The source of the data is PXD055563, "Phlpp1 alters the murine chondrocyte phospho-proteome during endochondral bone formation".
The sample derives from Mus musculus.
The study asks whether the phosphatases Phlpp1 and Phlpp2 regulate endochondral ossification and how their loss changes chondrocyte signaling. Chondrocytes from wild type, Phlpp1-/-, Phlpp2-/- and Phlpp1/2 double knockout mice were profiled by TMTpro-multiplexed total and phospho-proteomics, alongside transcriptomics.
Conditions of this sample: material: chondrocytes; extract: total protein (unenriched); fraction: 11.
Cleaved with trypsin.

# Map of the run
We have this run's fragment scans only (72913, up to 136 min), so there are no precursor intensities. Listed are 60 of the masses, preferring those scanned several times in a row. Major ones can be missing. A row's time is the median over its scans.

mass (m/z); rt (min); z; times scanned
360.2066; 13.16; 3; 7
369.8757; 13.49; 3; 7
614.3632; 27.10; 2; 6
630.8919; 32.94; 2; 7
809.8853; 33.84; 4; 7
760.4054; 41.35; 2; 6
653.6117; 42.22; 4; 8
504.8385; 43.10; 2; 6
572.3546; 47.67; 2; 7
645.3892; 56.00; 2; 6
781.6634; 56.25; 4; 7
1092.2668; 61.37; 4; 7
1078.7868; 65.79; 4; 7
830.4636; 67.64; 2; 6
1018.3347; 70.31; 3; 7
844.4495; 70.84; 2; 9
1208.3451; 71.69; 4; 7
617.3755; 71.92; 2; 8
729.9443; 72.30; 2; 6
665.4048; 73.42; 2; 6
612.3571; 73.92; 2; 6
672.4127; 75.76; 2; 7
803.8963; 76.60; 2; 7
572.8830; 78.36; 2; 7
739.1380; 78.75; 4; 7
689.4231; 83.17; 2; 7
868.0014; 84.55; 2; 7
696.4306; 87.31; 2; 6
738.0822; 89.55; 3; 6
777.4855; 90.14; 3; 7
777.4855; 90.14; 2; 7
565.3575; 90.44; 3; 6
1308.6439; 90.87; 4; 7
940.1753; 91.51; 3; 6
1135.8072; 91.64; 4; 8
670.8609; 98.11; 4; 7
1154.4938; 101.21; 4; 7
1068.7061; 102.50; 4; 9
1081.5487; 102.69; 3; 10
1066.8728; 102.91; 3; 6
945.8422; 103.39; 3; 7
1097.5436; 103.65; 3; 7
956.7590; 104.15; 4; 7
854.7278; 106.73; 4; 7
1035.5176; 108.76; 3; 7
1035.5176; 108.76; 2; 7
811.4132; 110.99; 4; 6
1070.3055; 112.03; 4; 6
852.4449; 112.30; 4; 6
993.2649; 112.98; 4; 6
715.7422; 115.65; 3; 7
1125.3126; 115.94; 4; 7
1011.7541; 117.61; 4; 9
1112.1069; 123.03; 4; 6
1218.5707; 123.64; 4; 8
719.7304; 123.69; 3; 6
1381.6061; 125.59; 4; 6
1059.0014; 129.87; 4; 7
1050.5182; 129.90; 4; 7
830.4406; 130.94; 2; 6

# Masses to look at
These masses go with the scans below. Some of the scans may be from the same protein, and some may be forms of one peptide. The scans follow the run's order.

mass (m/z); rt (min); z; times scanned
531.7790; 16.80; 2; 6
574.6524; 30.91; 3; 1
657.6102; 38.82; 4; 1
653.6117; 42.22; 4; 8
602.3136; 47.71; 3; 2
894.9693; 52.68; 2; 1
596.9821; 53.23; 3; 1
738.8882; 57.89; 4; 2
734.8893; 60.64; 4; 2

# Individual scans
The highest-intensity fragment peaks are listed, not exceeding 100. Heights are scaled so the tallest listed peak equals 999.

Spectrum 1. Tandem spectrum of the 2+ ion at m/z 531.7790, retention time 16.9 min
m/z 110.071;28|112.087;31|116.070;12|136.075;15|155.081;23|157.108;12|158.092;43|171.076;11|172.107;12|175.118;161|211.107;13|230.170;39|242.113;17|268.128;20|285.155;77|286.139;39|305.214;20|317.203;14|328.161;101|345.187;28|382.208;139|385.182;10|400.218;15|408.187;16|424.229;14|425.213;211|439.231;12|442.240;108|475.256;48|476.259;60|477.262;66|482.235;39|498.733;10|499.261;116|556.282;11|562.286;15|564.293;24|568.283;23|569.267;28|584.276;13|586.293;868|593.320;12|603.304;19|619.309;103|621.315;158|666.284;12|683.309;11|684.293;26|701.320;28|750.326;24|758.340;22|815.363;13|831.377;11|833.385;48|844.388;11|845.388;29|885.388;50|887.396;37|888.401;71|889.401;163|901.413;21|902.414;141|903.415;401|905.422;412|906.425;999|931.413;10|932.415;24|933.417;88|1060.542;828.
Leading candidate: (tmtpro)-GDSGPP(ox)GR (confidence 75%)
From: Collagen alpha-1(II) chain (Col2a1, P28481), if the peptide is right
Peaks accounted for: y1 175.118, y3 345.187, y4 442.240, y5 499.261, y6 586.293, y7 701.320, b2 477.262, b3 564.293, b4 621.315, y1-H2O 157.108, y1-NH3 158.092, y3-NH3 328.161, y4-H2O 424.229, y4-NH3 425.213, y5-NH3 482.235, y6-H2O 568.283, y6-NH3 569.267, y7-H2O 683.309, y7-NH3 684.293, b4-H2O 603.304, a4 593.320, internal SGP 242.113, internal GPP(ox) 268.128, Imm-R-NH3 112.087, whole tag 305.214

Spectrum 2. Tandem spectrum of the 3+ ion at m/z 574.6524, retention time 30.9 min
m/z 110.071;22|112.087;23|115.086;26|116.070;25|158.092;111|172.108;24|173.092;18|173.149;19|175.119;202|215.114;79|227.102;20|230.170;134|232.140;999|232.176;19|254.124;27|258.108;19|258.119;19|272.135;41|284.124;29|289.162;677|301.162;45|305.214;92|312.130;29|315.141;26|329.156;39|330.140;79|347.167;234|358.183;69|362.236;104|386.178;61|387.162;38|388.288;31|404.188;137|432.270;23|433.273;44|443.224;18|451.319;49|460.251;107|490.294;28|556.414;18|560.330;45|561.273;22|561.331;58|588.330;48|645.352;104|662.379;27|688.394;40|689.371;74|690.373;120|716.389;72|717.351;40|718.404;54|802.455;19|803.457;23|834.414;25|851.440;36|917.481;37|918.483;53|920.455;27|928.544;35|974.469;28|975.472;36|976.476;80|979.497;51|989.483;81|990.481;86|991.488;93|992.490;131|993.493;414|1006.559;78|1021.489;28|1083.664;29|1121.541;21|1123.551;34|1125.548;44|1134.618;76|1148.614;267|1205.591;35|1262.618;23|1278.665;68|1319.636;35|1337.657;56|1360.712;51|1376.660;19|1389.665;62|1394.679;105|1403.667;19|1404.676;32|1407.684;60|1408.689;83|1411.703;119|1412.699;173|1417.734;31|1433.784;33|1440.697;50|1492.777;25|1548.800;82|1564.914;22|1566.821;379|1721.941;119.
Leading candidate: (tmtpro)-GPEGAP(ox)GK(tmtpro)DGGR (confidence 75%)
From: Collagen alpha-1(II) chain (Col2a1, P28481), if the peptide is right
Peaks accounted for: y1 175.119, y2 232.140, y3 289.162, y4 404.188, y7 1006.559, y9 1134.618, y11 1360.712, b1 362.236, b3 588.330, b4 645.352, b5 716.389, b9 1433.784, y1-NH3 158.092, y2-NH3 215.114, y3-NH3 272.135, y4-H2O 386.178, y4-NH3 387.162, a3 560.330, a5 688.394, parent 1721.941, internal EGA 258.108, internal PEG 284.124, internal GK(tmtpro)DG 662.379, internal P(ox)GK(tmtpro)D 718.404, Imm-R-NH3 112.087, whole tag 305.214

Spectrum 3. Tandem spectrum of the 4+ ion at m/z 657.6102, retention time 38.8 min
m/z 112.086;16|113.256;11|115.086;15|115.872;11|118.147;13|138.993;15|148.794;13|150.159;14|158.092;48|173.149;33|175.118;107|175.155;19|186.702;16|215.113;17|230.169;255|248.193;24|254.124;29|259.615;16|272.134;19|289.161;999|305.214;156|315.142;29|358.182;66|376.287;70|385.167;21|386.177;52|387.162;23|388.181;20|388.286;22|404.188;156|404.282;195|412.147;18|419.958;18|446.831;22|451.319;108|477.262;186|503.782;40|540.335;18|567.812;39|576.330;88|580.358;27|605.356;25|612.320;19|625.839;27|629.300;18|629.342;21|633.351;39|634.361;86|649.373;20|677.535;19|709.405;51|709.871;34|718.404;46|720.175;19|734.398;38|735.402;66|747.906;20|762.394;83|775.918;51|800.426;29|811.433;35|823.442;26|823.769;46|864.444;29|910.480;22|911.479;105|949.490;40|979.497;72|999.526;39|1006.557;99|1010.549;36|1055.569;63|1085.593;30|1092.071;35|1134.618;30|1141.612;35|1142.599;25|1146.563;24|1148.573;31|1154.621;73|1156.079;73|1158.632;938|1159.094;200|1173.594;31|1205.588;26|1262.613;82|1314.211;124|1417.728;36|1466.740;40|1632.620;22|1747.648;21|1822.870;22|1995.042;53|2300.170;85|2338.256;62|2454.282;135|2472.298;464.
Leading candidate: (tmtpro)-GDVGEK(tmtpro)GP(ox)EGAP(ox)GK(tmtpro)DGGR (confidence 55%)
From: Collagen alpha-1(II) chain (Col2a1, P28481), if the peptide is right
Peaks accounted for: y1 175.118, y3 289.161, y4 404.188, y7 1006.557, y7^2+ 503.782, y9 1134.618, y9^2+ 567.812, b2 477.262, b3 576.330, b4 633.351, b5 762.394, b10^2+ 775.918, b11^2+ 811.433, y1-NH3 158.092, y2-NH3 215.113, y3-NH3 272.134, y4-H2O 386.177, y4-NH3 387.162, a4 605.356, a5 734.398, parent^2+ 1314.211, internal P(ox)GK(tmtpro)D 718.404, Imm-R-NH3 112.086, whole tag 305.214

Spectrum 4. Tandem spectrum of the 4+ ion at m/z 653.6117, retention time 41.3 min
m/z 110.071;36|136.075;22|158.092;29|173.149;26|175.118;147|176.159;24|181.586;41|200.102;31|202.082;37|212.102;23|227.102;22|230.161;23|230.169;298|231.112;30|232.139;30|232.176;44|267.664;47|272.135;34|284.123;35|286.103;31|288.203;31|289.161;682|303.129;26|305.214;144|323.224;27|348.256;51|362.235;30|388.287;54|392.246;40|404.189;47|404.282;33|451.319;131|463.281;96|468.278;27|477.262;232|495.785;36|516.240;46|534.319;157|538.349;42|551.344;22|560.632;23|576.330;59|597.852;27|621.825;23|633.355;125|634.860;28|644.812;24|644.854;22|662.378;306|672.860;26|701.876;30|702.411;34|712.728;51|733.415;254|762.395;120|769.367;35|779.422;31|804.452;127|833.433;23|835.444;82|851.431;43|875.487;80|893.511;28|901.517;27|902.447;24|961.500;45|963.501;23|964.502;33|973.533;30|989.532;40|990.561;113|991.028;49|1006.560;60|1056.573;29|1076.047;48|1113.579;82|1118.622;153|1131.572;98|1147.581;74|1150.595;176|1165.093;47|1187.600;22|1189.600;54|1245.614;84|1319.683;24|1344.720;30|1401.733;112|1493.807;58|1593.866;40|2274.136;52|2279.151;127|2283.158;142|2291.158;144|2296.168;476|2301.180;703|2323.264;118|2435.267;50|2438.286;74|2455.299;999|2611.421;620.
Leading candidate: not identified

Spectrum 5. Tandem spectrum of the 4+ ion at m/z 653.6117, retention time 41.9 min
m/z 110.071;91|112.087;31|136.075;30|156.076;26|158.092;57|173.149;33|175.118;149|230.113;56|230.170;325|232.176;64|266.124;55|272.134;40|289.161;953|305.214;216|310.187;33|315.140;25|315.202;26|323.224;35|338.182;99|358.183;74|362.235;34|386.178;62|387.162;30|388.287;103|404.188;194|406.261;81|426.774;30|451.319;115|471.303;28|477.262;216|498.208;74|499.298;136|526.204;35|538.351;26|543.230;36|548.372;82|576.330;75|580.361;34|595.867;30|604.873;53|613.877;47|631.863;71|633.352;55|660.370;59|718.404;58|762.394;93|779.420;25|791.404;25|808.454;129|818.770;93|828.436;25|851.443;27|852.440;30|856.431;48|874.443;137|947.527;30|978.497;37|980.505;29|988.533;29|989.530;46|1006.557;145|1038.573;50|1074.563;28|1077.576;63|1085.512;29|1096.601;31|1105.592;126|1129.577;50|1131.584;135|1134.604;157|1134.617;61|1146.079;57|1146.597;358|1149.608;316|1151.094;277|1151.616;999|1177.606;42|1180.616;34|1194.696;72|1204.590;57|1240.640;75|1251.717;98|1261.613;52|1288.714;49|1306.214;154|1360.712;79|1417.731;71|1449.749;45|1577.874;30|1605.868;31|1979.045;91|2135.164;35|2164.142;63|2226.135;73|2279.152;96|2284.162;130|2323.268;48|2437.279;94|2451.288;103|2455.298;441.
Leading candidate: (tmtpro)-GDVGEK(tmtpro)GPEGAP(ox)GK(tmtpro)DGGR (confidence 75%)
From: Collagen alpha-1(II) chain (Col2a1, P28481), if the peptide is right
Peaks accounted for: y1 175.118, y3 289.161, y4 404.188, y7 1006.557, y9 1134.617, y11 1360.712, y12 1417.731, y14^3+ 660.370, y16 2135.164, b1 362.235, b2 477.262, b3 576.330, b4 633.352, b5 762.394, b6 1194.696, b7 1251.717, b11 1605.868, b15 2323.268, y1-NH3 158.092, y3-NH3 272.134, y4-H2O 386.178, y4-NH3 387.162, y7-NH3 989.530, b12-NH3^2+ 851.443, a11 1577.874, parent^2+ 1306.214, internal P(ox)GK(tmtpro)D 718.404, Imm-R-NH3 112.087, whole tag 305.214

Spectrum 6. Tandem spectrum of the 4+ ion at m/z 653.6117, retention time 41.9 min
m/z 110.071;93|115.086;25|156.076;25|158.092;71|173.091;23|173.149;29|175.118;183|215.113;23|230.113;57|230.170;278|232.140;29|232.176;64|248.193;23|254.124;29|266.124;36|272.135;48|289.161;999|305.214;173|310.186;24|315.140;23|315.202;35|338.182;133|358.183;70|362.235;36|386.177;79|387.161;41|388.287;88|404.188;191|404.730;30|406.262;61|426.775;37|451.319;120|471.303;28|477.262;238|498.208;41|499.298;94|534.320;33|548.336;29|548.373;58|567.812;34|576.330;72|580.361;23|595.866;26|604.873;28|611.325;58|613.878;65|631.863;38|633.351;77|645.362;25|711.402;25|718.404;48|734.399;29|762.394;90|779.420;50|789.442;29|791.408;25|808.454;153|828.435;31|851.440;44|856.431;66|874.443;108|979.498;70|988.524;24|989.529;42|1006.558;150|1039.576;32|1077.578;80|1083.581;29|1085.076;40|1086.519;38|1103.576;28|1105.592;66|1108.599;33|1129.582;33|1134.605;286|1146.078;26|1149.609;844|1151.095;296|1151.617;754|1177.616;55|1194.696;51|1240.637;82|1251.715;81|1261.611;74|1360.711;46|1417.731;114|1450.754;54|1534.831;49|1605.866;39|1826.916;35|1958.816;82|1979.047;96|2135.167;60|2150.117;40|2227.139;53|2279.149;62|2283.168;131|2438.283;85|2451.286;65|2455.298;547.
Leading candidate: (tmtpro)-GDVGEK(tmtpro)GPEGAP(ox)GK(tmtpro)DGGR (confidence 75%)
From: Collagen alpha-1(II) chain (Col2a1, P28481), if the peptide is right
Peaks accounted for: y1 175.118, y2 232.140, y3 289.161, y4 404.188, y7 1006.558, y9 1134.605, y9^2+ 567.812, y11 1360.711, y12 1417.731, y16 2135.167, b1 362.235, b2 477.262, b3 576.330, b4 633.351, b5 762.394, b6 1194.696, b7 1251.715, b10 1534.831, b11 1605.866, y1-NH3 158.092, y2-NH3 215.113, y3-NH3 272.135, y4-H2O 386.177, y4-NH3 387.161, y7-NH3 989.529, b12-NH3^2+ 851.440, a3 548.336, a5 734.399, internal P(ox)GK(tmtpro)D 718.404, whole tag 305.214

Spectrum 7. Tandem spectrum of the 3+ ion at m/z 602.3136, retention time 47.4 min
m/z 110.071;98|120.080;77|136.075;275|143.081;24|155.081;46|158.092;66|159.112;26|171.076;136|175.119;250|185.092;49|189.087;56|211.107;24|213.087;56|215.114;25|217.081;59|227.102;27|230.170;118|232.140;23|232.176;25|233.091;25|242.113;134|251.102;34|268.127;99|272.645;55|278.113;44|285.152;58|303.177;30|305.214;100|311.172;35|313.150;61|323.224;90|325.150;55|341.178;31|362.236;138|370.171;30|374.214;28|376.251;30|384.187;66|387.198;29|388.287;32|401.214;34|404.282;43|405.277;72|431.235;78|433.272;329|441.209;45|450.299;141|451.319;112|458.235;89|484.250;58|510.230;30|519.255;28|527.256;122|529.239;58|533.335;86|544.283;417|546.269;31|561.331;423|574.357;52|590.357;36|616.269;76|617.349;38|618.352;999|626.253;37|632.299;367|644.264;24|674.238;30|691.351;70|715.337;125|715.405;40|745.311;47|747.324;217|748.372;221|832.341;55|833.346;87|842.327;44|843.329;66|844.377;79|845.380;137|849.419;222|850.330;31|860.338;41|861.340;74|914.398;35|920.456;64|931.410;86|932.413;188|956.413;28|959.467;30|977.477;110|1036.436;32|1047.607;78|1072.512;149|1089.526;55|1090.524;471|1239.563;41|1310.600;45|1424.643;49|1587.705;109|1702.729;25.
Leading candidate: (tmtpro)-GAQGPP(ox)GATGFP(ox)GAAGR (confidence 90%)
From: Collagen alpha-1(II) chain (Col2a1, P28481)
Peaks accounted for: y1 175.119, y2 232.140, y3 303.177, y4 374.214, y5 431.235, y6 544.283, y6^2+ 272.645, y7 691.351, y8 748.372, y9 849.419, y10 920.456, y11 977.477, y12 1090.524, b1 362.236, b2 433.272, b3 561.331, b4 618.352, b5 715.405, y1-NH3 158.092, y2-NH3 215.114, y6-NH3 527.256, y11-H2O 959.467, y12-H2O 1072.512, a2 405.277, a3 533.335, a4 590.357, internal AA 143.081, internal GP 155.081, internal P(ox)G 171.076, internal PP(ox) 211.107, internal P(ox)GA 242.113, internal GPP(ox) 268.127, internal P(ox)GAA 313.150, internal GPP(ox)G 325.150, internal P(ox)GAAG 370.171, Imm-F 120.080, whole tag 305.214

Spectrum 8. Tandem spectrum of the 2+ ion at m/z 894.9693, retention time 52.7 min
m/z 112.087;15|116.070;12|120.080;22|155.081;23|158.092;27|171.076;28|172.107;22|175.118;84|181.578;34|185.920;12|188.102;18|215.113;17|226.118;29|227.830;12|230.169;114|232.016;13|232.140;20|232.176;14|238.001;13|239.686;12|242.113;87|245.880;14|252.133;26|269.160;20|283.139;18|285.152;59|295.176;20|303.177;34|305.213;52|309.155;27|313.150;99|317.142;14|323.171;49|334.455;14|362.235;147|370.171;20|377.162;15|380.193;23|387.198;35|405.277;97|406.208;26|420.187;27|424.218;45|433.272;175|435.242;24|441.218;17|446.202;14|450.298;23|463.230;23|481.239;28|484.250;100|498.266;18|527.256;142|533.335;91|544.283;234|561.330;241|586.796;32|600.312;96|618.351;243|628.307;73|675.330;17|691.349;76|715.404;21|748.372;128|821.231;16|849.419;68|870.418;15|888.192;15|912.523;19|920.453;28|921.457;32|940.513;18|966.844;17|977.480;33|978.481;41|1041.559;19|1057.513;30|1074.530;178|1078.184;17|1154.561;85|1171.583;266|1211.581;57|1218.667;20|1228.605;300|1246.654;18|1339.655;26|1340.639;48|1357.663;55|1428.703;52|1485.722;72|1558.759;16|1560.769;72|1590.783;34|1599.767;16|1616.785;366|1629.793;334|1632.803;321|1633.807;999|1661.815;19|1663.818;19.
Against scan 7, this peptide measures about 15.99 Da lighter. The peaks in common include that scan's y2, y3, y6, y7, y8, y9, y10 and y11. Shifted by that mass: scan 7's y12 to 1074.530.
Leading candidate: (tmtpro)-GAQGPPGATGFP(ox)GAAGR (confidence 70%)
From: Collagen alpha-1(II) chain (Col2a1, P28481), if the peptide is right
Peaks accounted for: y1 175.118, y2 232.140, y3 303.177, y6 544.283, y7 691.349, y8 748.372, y9 849.419, y10 920.453, y11 977.480, y12 1074.530, y13 1171.583, y14 1228.605, b1 362.235, b2 433.272, b3 561.330, b4 618.351, b5 715.404, b8 940.513, b9 1041.559, y1-NH3 158.092, y2-NH3 215.113, y6-NH3 527.256, y12-NH3 1057.513, y13-NH3 1154.561, y14-NH3 1211.581, a2 405.277, a3 533.335, a8 912.523, internal GP 155.081, internal P(ox)G 171.076, internal PGA 226.118, internal P(ox)GA 242.113, internal GPP 252.133, internal QGP 283.139, internal GPPG 309.155, internal P(ox)GAA 313.150, internal PPGA 323.171, internal P(ox)GAAG 370.171, internal QGPP 380.193, internal PPGAT 424.218, internal PPGATG 481.239, Imm-R-NH3 112.087, Imm-F 120.080, whole tag 305.213, y10 isotope 921.457

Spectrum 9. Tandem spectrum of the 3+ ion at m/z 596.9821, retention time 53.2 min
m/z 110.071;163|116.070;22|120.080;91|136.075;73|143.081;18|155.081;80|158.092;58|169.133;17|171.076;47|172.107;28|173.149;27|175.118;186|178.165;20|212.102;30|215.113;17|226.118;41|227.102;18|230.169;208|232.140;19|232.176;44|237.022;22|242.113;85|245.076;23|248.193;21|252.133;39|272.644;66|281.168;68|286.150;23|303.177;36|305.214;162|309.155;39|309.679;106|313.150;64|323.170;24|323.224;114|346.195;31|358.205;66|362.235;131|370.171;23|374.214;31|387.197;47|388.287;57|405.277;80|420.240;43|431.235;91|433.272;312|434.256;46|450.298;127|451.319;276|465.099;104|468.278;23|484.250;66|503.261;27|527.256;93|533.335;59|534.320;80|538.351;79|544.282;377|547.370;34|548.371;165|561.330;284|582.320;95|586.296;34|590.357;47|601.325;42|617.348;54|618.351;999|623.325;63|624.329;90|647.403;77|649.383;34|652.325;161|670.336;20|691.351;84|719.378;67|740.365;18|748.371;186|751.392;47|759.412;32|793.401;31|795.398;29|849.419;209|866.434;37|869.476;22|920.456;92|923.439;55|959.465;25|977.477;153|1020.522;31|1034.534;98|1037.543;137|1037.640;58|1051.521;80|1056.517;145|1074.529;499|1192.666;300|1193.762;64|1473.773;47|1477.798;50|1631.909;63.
Relative to scan 7, this peptide measures about 15.99 Da lighter. The peaks in common include that scan's y5, y6, y6^2+, y7, y8, y9, y10 and y11. Moved by the same mass: scan 7's y12 to 1074.529.
Leading candidate: (tmtpro)-GAQGPPGATGFP(ox)GAAGR (confidence 90%)
From: Collagen alpha-1(II) chain (Col2a1, P28481)
Peaks accounted for: y1 175.118, y2 232.140, y3 303.177, y4 374.214, y5 431.235, y6 544.282, y6^2+ 272.644, y7 691.351, y8 748.371, y9 849.419, y10 920.456, y11 977.477, y12 1074.529, y13^2+ 586.296, b1 362.235, b2 433.272, b3 561.330, b4 618.351, b7 869.476, y1-NH3 158.092, y2-NH3 215.113, y3-NH3 286.150, y6-NH3 527.256, y11-H2O 959.465, y12-H2O 1056.517, b4-NH3 601.325, a2 405.277, a3 533.335, a4 590.357, internal AA 143.081, internal GP 155.081, internal P(ox)G 171.076, internal PGA 226.118, internal P(ox)GA 242.113, internal GPP 252.133, internal GPPG 309.155, internal P(ox)GAA 313.150, internal PPGA 323.170, internal P(ox)GAAG 370.171, Imm-F 120.080, whole tag 305.214

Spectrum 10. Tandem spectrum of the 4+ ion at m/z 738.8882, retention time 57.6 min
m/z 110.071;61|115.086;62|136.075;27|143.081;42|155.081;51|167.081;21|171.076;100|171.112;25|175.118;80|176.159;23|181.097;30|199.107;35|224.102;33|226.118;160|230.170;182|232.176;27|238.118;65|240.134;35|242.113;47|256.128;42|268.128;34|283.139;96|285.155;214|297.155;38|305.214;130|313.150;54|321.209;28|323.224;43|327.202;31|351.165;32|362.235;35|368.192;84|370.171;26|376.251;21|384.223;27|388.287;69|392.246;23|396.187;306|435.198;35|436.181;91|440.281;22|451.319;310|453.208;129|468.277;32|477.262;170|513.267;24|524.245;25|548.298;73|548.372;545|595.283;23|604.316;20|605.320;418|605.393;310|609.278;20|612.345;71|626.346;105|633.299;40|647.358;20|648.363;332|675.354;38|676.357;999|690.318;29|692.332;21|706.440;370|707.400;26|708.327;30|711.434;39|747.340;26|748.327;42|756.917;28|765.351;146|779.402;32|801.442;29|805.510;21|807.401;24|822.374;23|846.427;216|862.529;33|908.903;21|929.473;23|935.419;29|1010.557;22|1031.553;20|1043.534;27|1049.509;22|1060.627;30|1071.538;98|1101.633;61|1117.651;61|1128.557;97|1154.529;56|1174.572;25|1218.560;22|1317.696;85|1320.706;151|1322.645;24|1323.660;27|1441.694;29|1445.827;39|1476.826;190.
Leading candidate: (tmtpro)-GDAGAP(ox)GPQGPSGAP(ox)GPQGPTGVTGPK(tmtpro) (confidence 70%)
From: Collagen alpha-1(II) chain (Col2a1, P28481), if the peptide is right
Peaks accounted for: y1 451.319, y2 548.372, y3 605.393, y4 706.440, y5 805.510, y6 862.529, y8 1060.627, y9 1117.651, y13^2+ 756.917, b1 362.235, b2 477.262, b3 548.298, b4 605.320, b5 676.357, b7 846.427, b9 1071.538, b10 1128.557, a5 648.363, internal P(ox)G-CO 143.081, internal GP 155.081, internal P(ox)G 171.076, internal PT-CO 171.112, internal PT-H2O 181.097, internal PT 199.107, internal PQ 226.118, internal GPT-H2O 238.118, internal GAP(ox) 242.113, internal GPT 256.128, internal P(ox)GP 268.128, internal GPQ 283.139, internal AGAP(ox) 313.150, internal QGPS 370.171, internal P(ox)GPQ 396.187, internal P(ox)GPQG 453.208, internal PTGVTG 513.267, internal PQGPSG 524.245, whole tag 305.214

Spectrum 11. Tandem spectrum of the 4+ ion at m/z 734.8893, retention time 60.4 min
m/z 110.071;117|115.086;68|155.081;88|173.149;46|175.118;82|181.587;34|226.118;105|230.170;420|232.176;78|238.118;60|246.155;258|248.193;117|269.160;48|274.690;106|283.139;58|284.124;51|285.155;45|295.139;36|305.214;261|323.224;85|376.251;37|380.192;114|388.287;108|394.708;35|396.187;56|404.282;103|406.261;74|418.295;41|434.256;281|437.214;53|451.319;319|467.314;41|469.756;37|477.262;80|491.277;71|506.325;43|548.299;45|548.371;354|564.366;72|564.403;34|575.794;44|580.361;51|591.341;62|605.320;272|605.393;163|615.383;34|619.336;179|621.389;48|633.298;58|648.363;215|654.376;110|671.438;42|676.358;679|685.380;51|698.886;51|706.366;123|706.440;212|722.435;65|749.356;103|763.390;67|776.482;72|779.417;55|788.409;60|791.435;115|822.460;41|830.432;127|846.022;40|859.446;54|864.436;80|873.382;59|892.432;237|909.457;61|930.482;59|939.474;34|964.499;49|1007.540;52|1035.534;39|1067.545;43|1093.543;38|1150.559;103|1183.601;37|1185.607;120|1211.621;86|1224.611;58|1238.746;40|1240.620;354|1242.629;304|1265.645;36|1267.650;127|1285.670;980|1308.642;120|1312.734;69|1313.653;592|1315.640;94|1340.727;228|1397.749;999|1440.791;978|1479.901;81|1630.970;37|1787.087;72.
Leading candidate: (tmtpro)-GDAGAPGPQGPSGAP(ox)GPQGPTGVTGPK(tmtpro) (confidence 25%)
From: Collagen alpha-1(II) chain (Col2a1, P28481), if the peptide is right
Peaks accounted for: y1 451.319, y2 548.371, y2^2+ 274.690, y3 605.393, y4 706.440, b2 477.262, b3 548.299, b4 605.320, b5 676.358, b7 830.432, a5 648.363, whole tag 305.214

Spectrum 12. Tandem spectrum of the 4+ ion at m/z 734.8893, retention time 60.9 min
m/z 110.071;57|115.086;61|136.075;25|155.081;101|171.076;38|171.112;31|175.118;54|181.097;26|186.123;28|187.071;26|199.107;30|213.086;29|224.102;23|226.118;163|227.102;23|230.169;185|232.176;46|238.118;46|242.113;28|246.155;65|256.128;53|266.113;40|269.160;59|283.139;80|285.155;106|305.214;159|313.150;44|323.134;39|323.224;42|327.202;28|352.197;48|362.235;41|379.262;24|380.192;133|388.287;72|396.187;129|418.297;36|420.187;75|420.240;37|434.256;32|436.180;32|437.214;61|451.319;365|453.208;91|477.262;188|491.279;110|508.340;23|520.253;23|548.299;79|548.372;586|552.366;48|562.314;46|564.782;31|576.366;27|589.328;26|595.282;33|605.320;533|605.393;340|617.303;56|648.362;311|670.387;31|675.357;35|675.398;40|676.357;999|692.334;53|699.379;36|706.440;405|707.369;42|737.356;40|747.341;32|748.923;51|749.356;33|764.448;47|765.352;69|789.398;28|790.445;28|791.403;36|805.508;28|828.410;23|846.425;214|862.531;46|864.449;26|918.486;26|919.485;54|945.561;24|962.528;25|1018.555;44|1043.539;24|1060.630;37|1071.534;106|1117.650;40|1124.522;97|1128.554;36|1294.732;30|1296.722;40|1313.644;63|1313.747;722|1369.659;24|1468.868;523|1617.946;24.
Leading candidate: (tmtpro)-GDAGAP(ox)GPQGPSGAPGPQGPTGVTGPK(tmtpro) (confidence 90%)
From: Collagen alpha-1(II) chain (Col2a1, P28481)
Peaks accounted for: y1 451.319, y2 548.372, y3 605.393, y4 706.440, y5 805.508, y6 862.531, y8 1060.630, y9 1117.650, y13^2+ 748.923, b1 362.235, b2 477.262, b3 548.299, b4 605.320, b5 676.357, b6 789.398, b7 846.425, b9 1071.534, b10 1128.554, b13 1369.659, y7-H2O 945.561, b7-H2O 828.410, a5 648.362, a9 1043.539, internal GP 155.081, internal P(ox)G 171.076, internal PT-CO 171.112, internal PT-H2O 181.097, internal DA 187.071, internal PT 199.107, internal PQ 226.118, internal GPT-H2O 238.118, internal GAP(ox) 242.113, internal GPT 256.128, internal GPQ 283.139, internal AGAP(ox) 313.150, internal PQGP 380.192, internal P(ox)GPQ 396.187, internal PGPQG 437.214, internal P(ox)GPQG 453.208, whole tag 305.214

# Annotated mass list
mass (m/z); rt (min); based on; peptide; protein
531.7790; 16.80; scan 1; (tmtpro)-GDSGPP(ox)GR (uncertain); Col2a1, if the peptide is right
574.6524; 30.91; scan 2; (tmtpro)-GPEGAP(ox)GK(tmtpro)DGGR (uncertain); Col2a1, if the peptide is right
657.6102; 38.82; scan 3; (tmtpro)-GDVGEK(tmtpro)GP(ox)EGAP(ox)GK(tmtpro)DGGR (uncertain); Col2a1, if the peptide is right
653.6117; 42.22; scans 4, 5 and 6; (tmtpro)-GDVGEK(tmtpro)GPEGAP(ox)GK(tmtpro)DGGR (uncertain); Col2a1, if the peptide is right
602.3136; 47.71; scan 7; (tmtpro)-GAQGPP(ox)GATGFP(ox)GAAGR; Col2a1
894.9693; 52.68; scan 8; (tmtpro)-GAQGPPGATGFP(ox)GAAGR (uncertain); Col2a1, if the peptide is right
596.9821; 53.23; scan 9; (tmtpro)-GAQGPPGATGFP(ox)GAAGR; Col2a1
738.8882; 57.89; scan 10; (tmtpro)-GDAGAP(ox)GPQGPSGAP(ox)GPQGPTGVTGPK(tmtpro) (uncertain); Col2a1, if the peptide is right
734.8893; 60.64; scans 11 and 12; (tmtpro)-GDAGAP(ox)GPQGPSGAPGPQGPTGVTGPK(tmtpro); Col2a1

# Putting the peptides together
- Scans 7, 9 and 12: 2 peptides of Collagen alpha-1(II) chain (Col2a1, P28481). These scans cover residues 858-884 and 888-904 of its 1487 residues. Scans 1, 2, 3, 5, 6, 8, 10 and 11 may belong here too.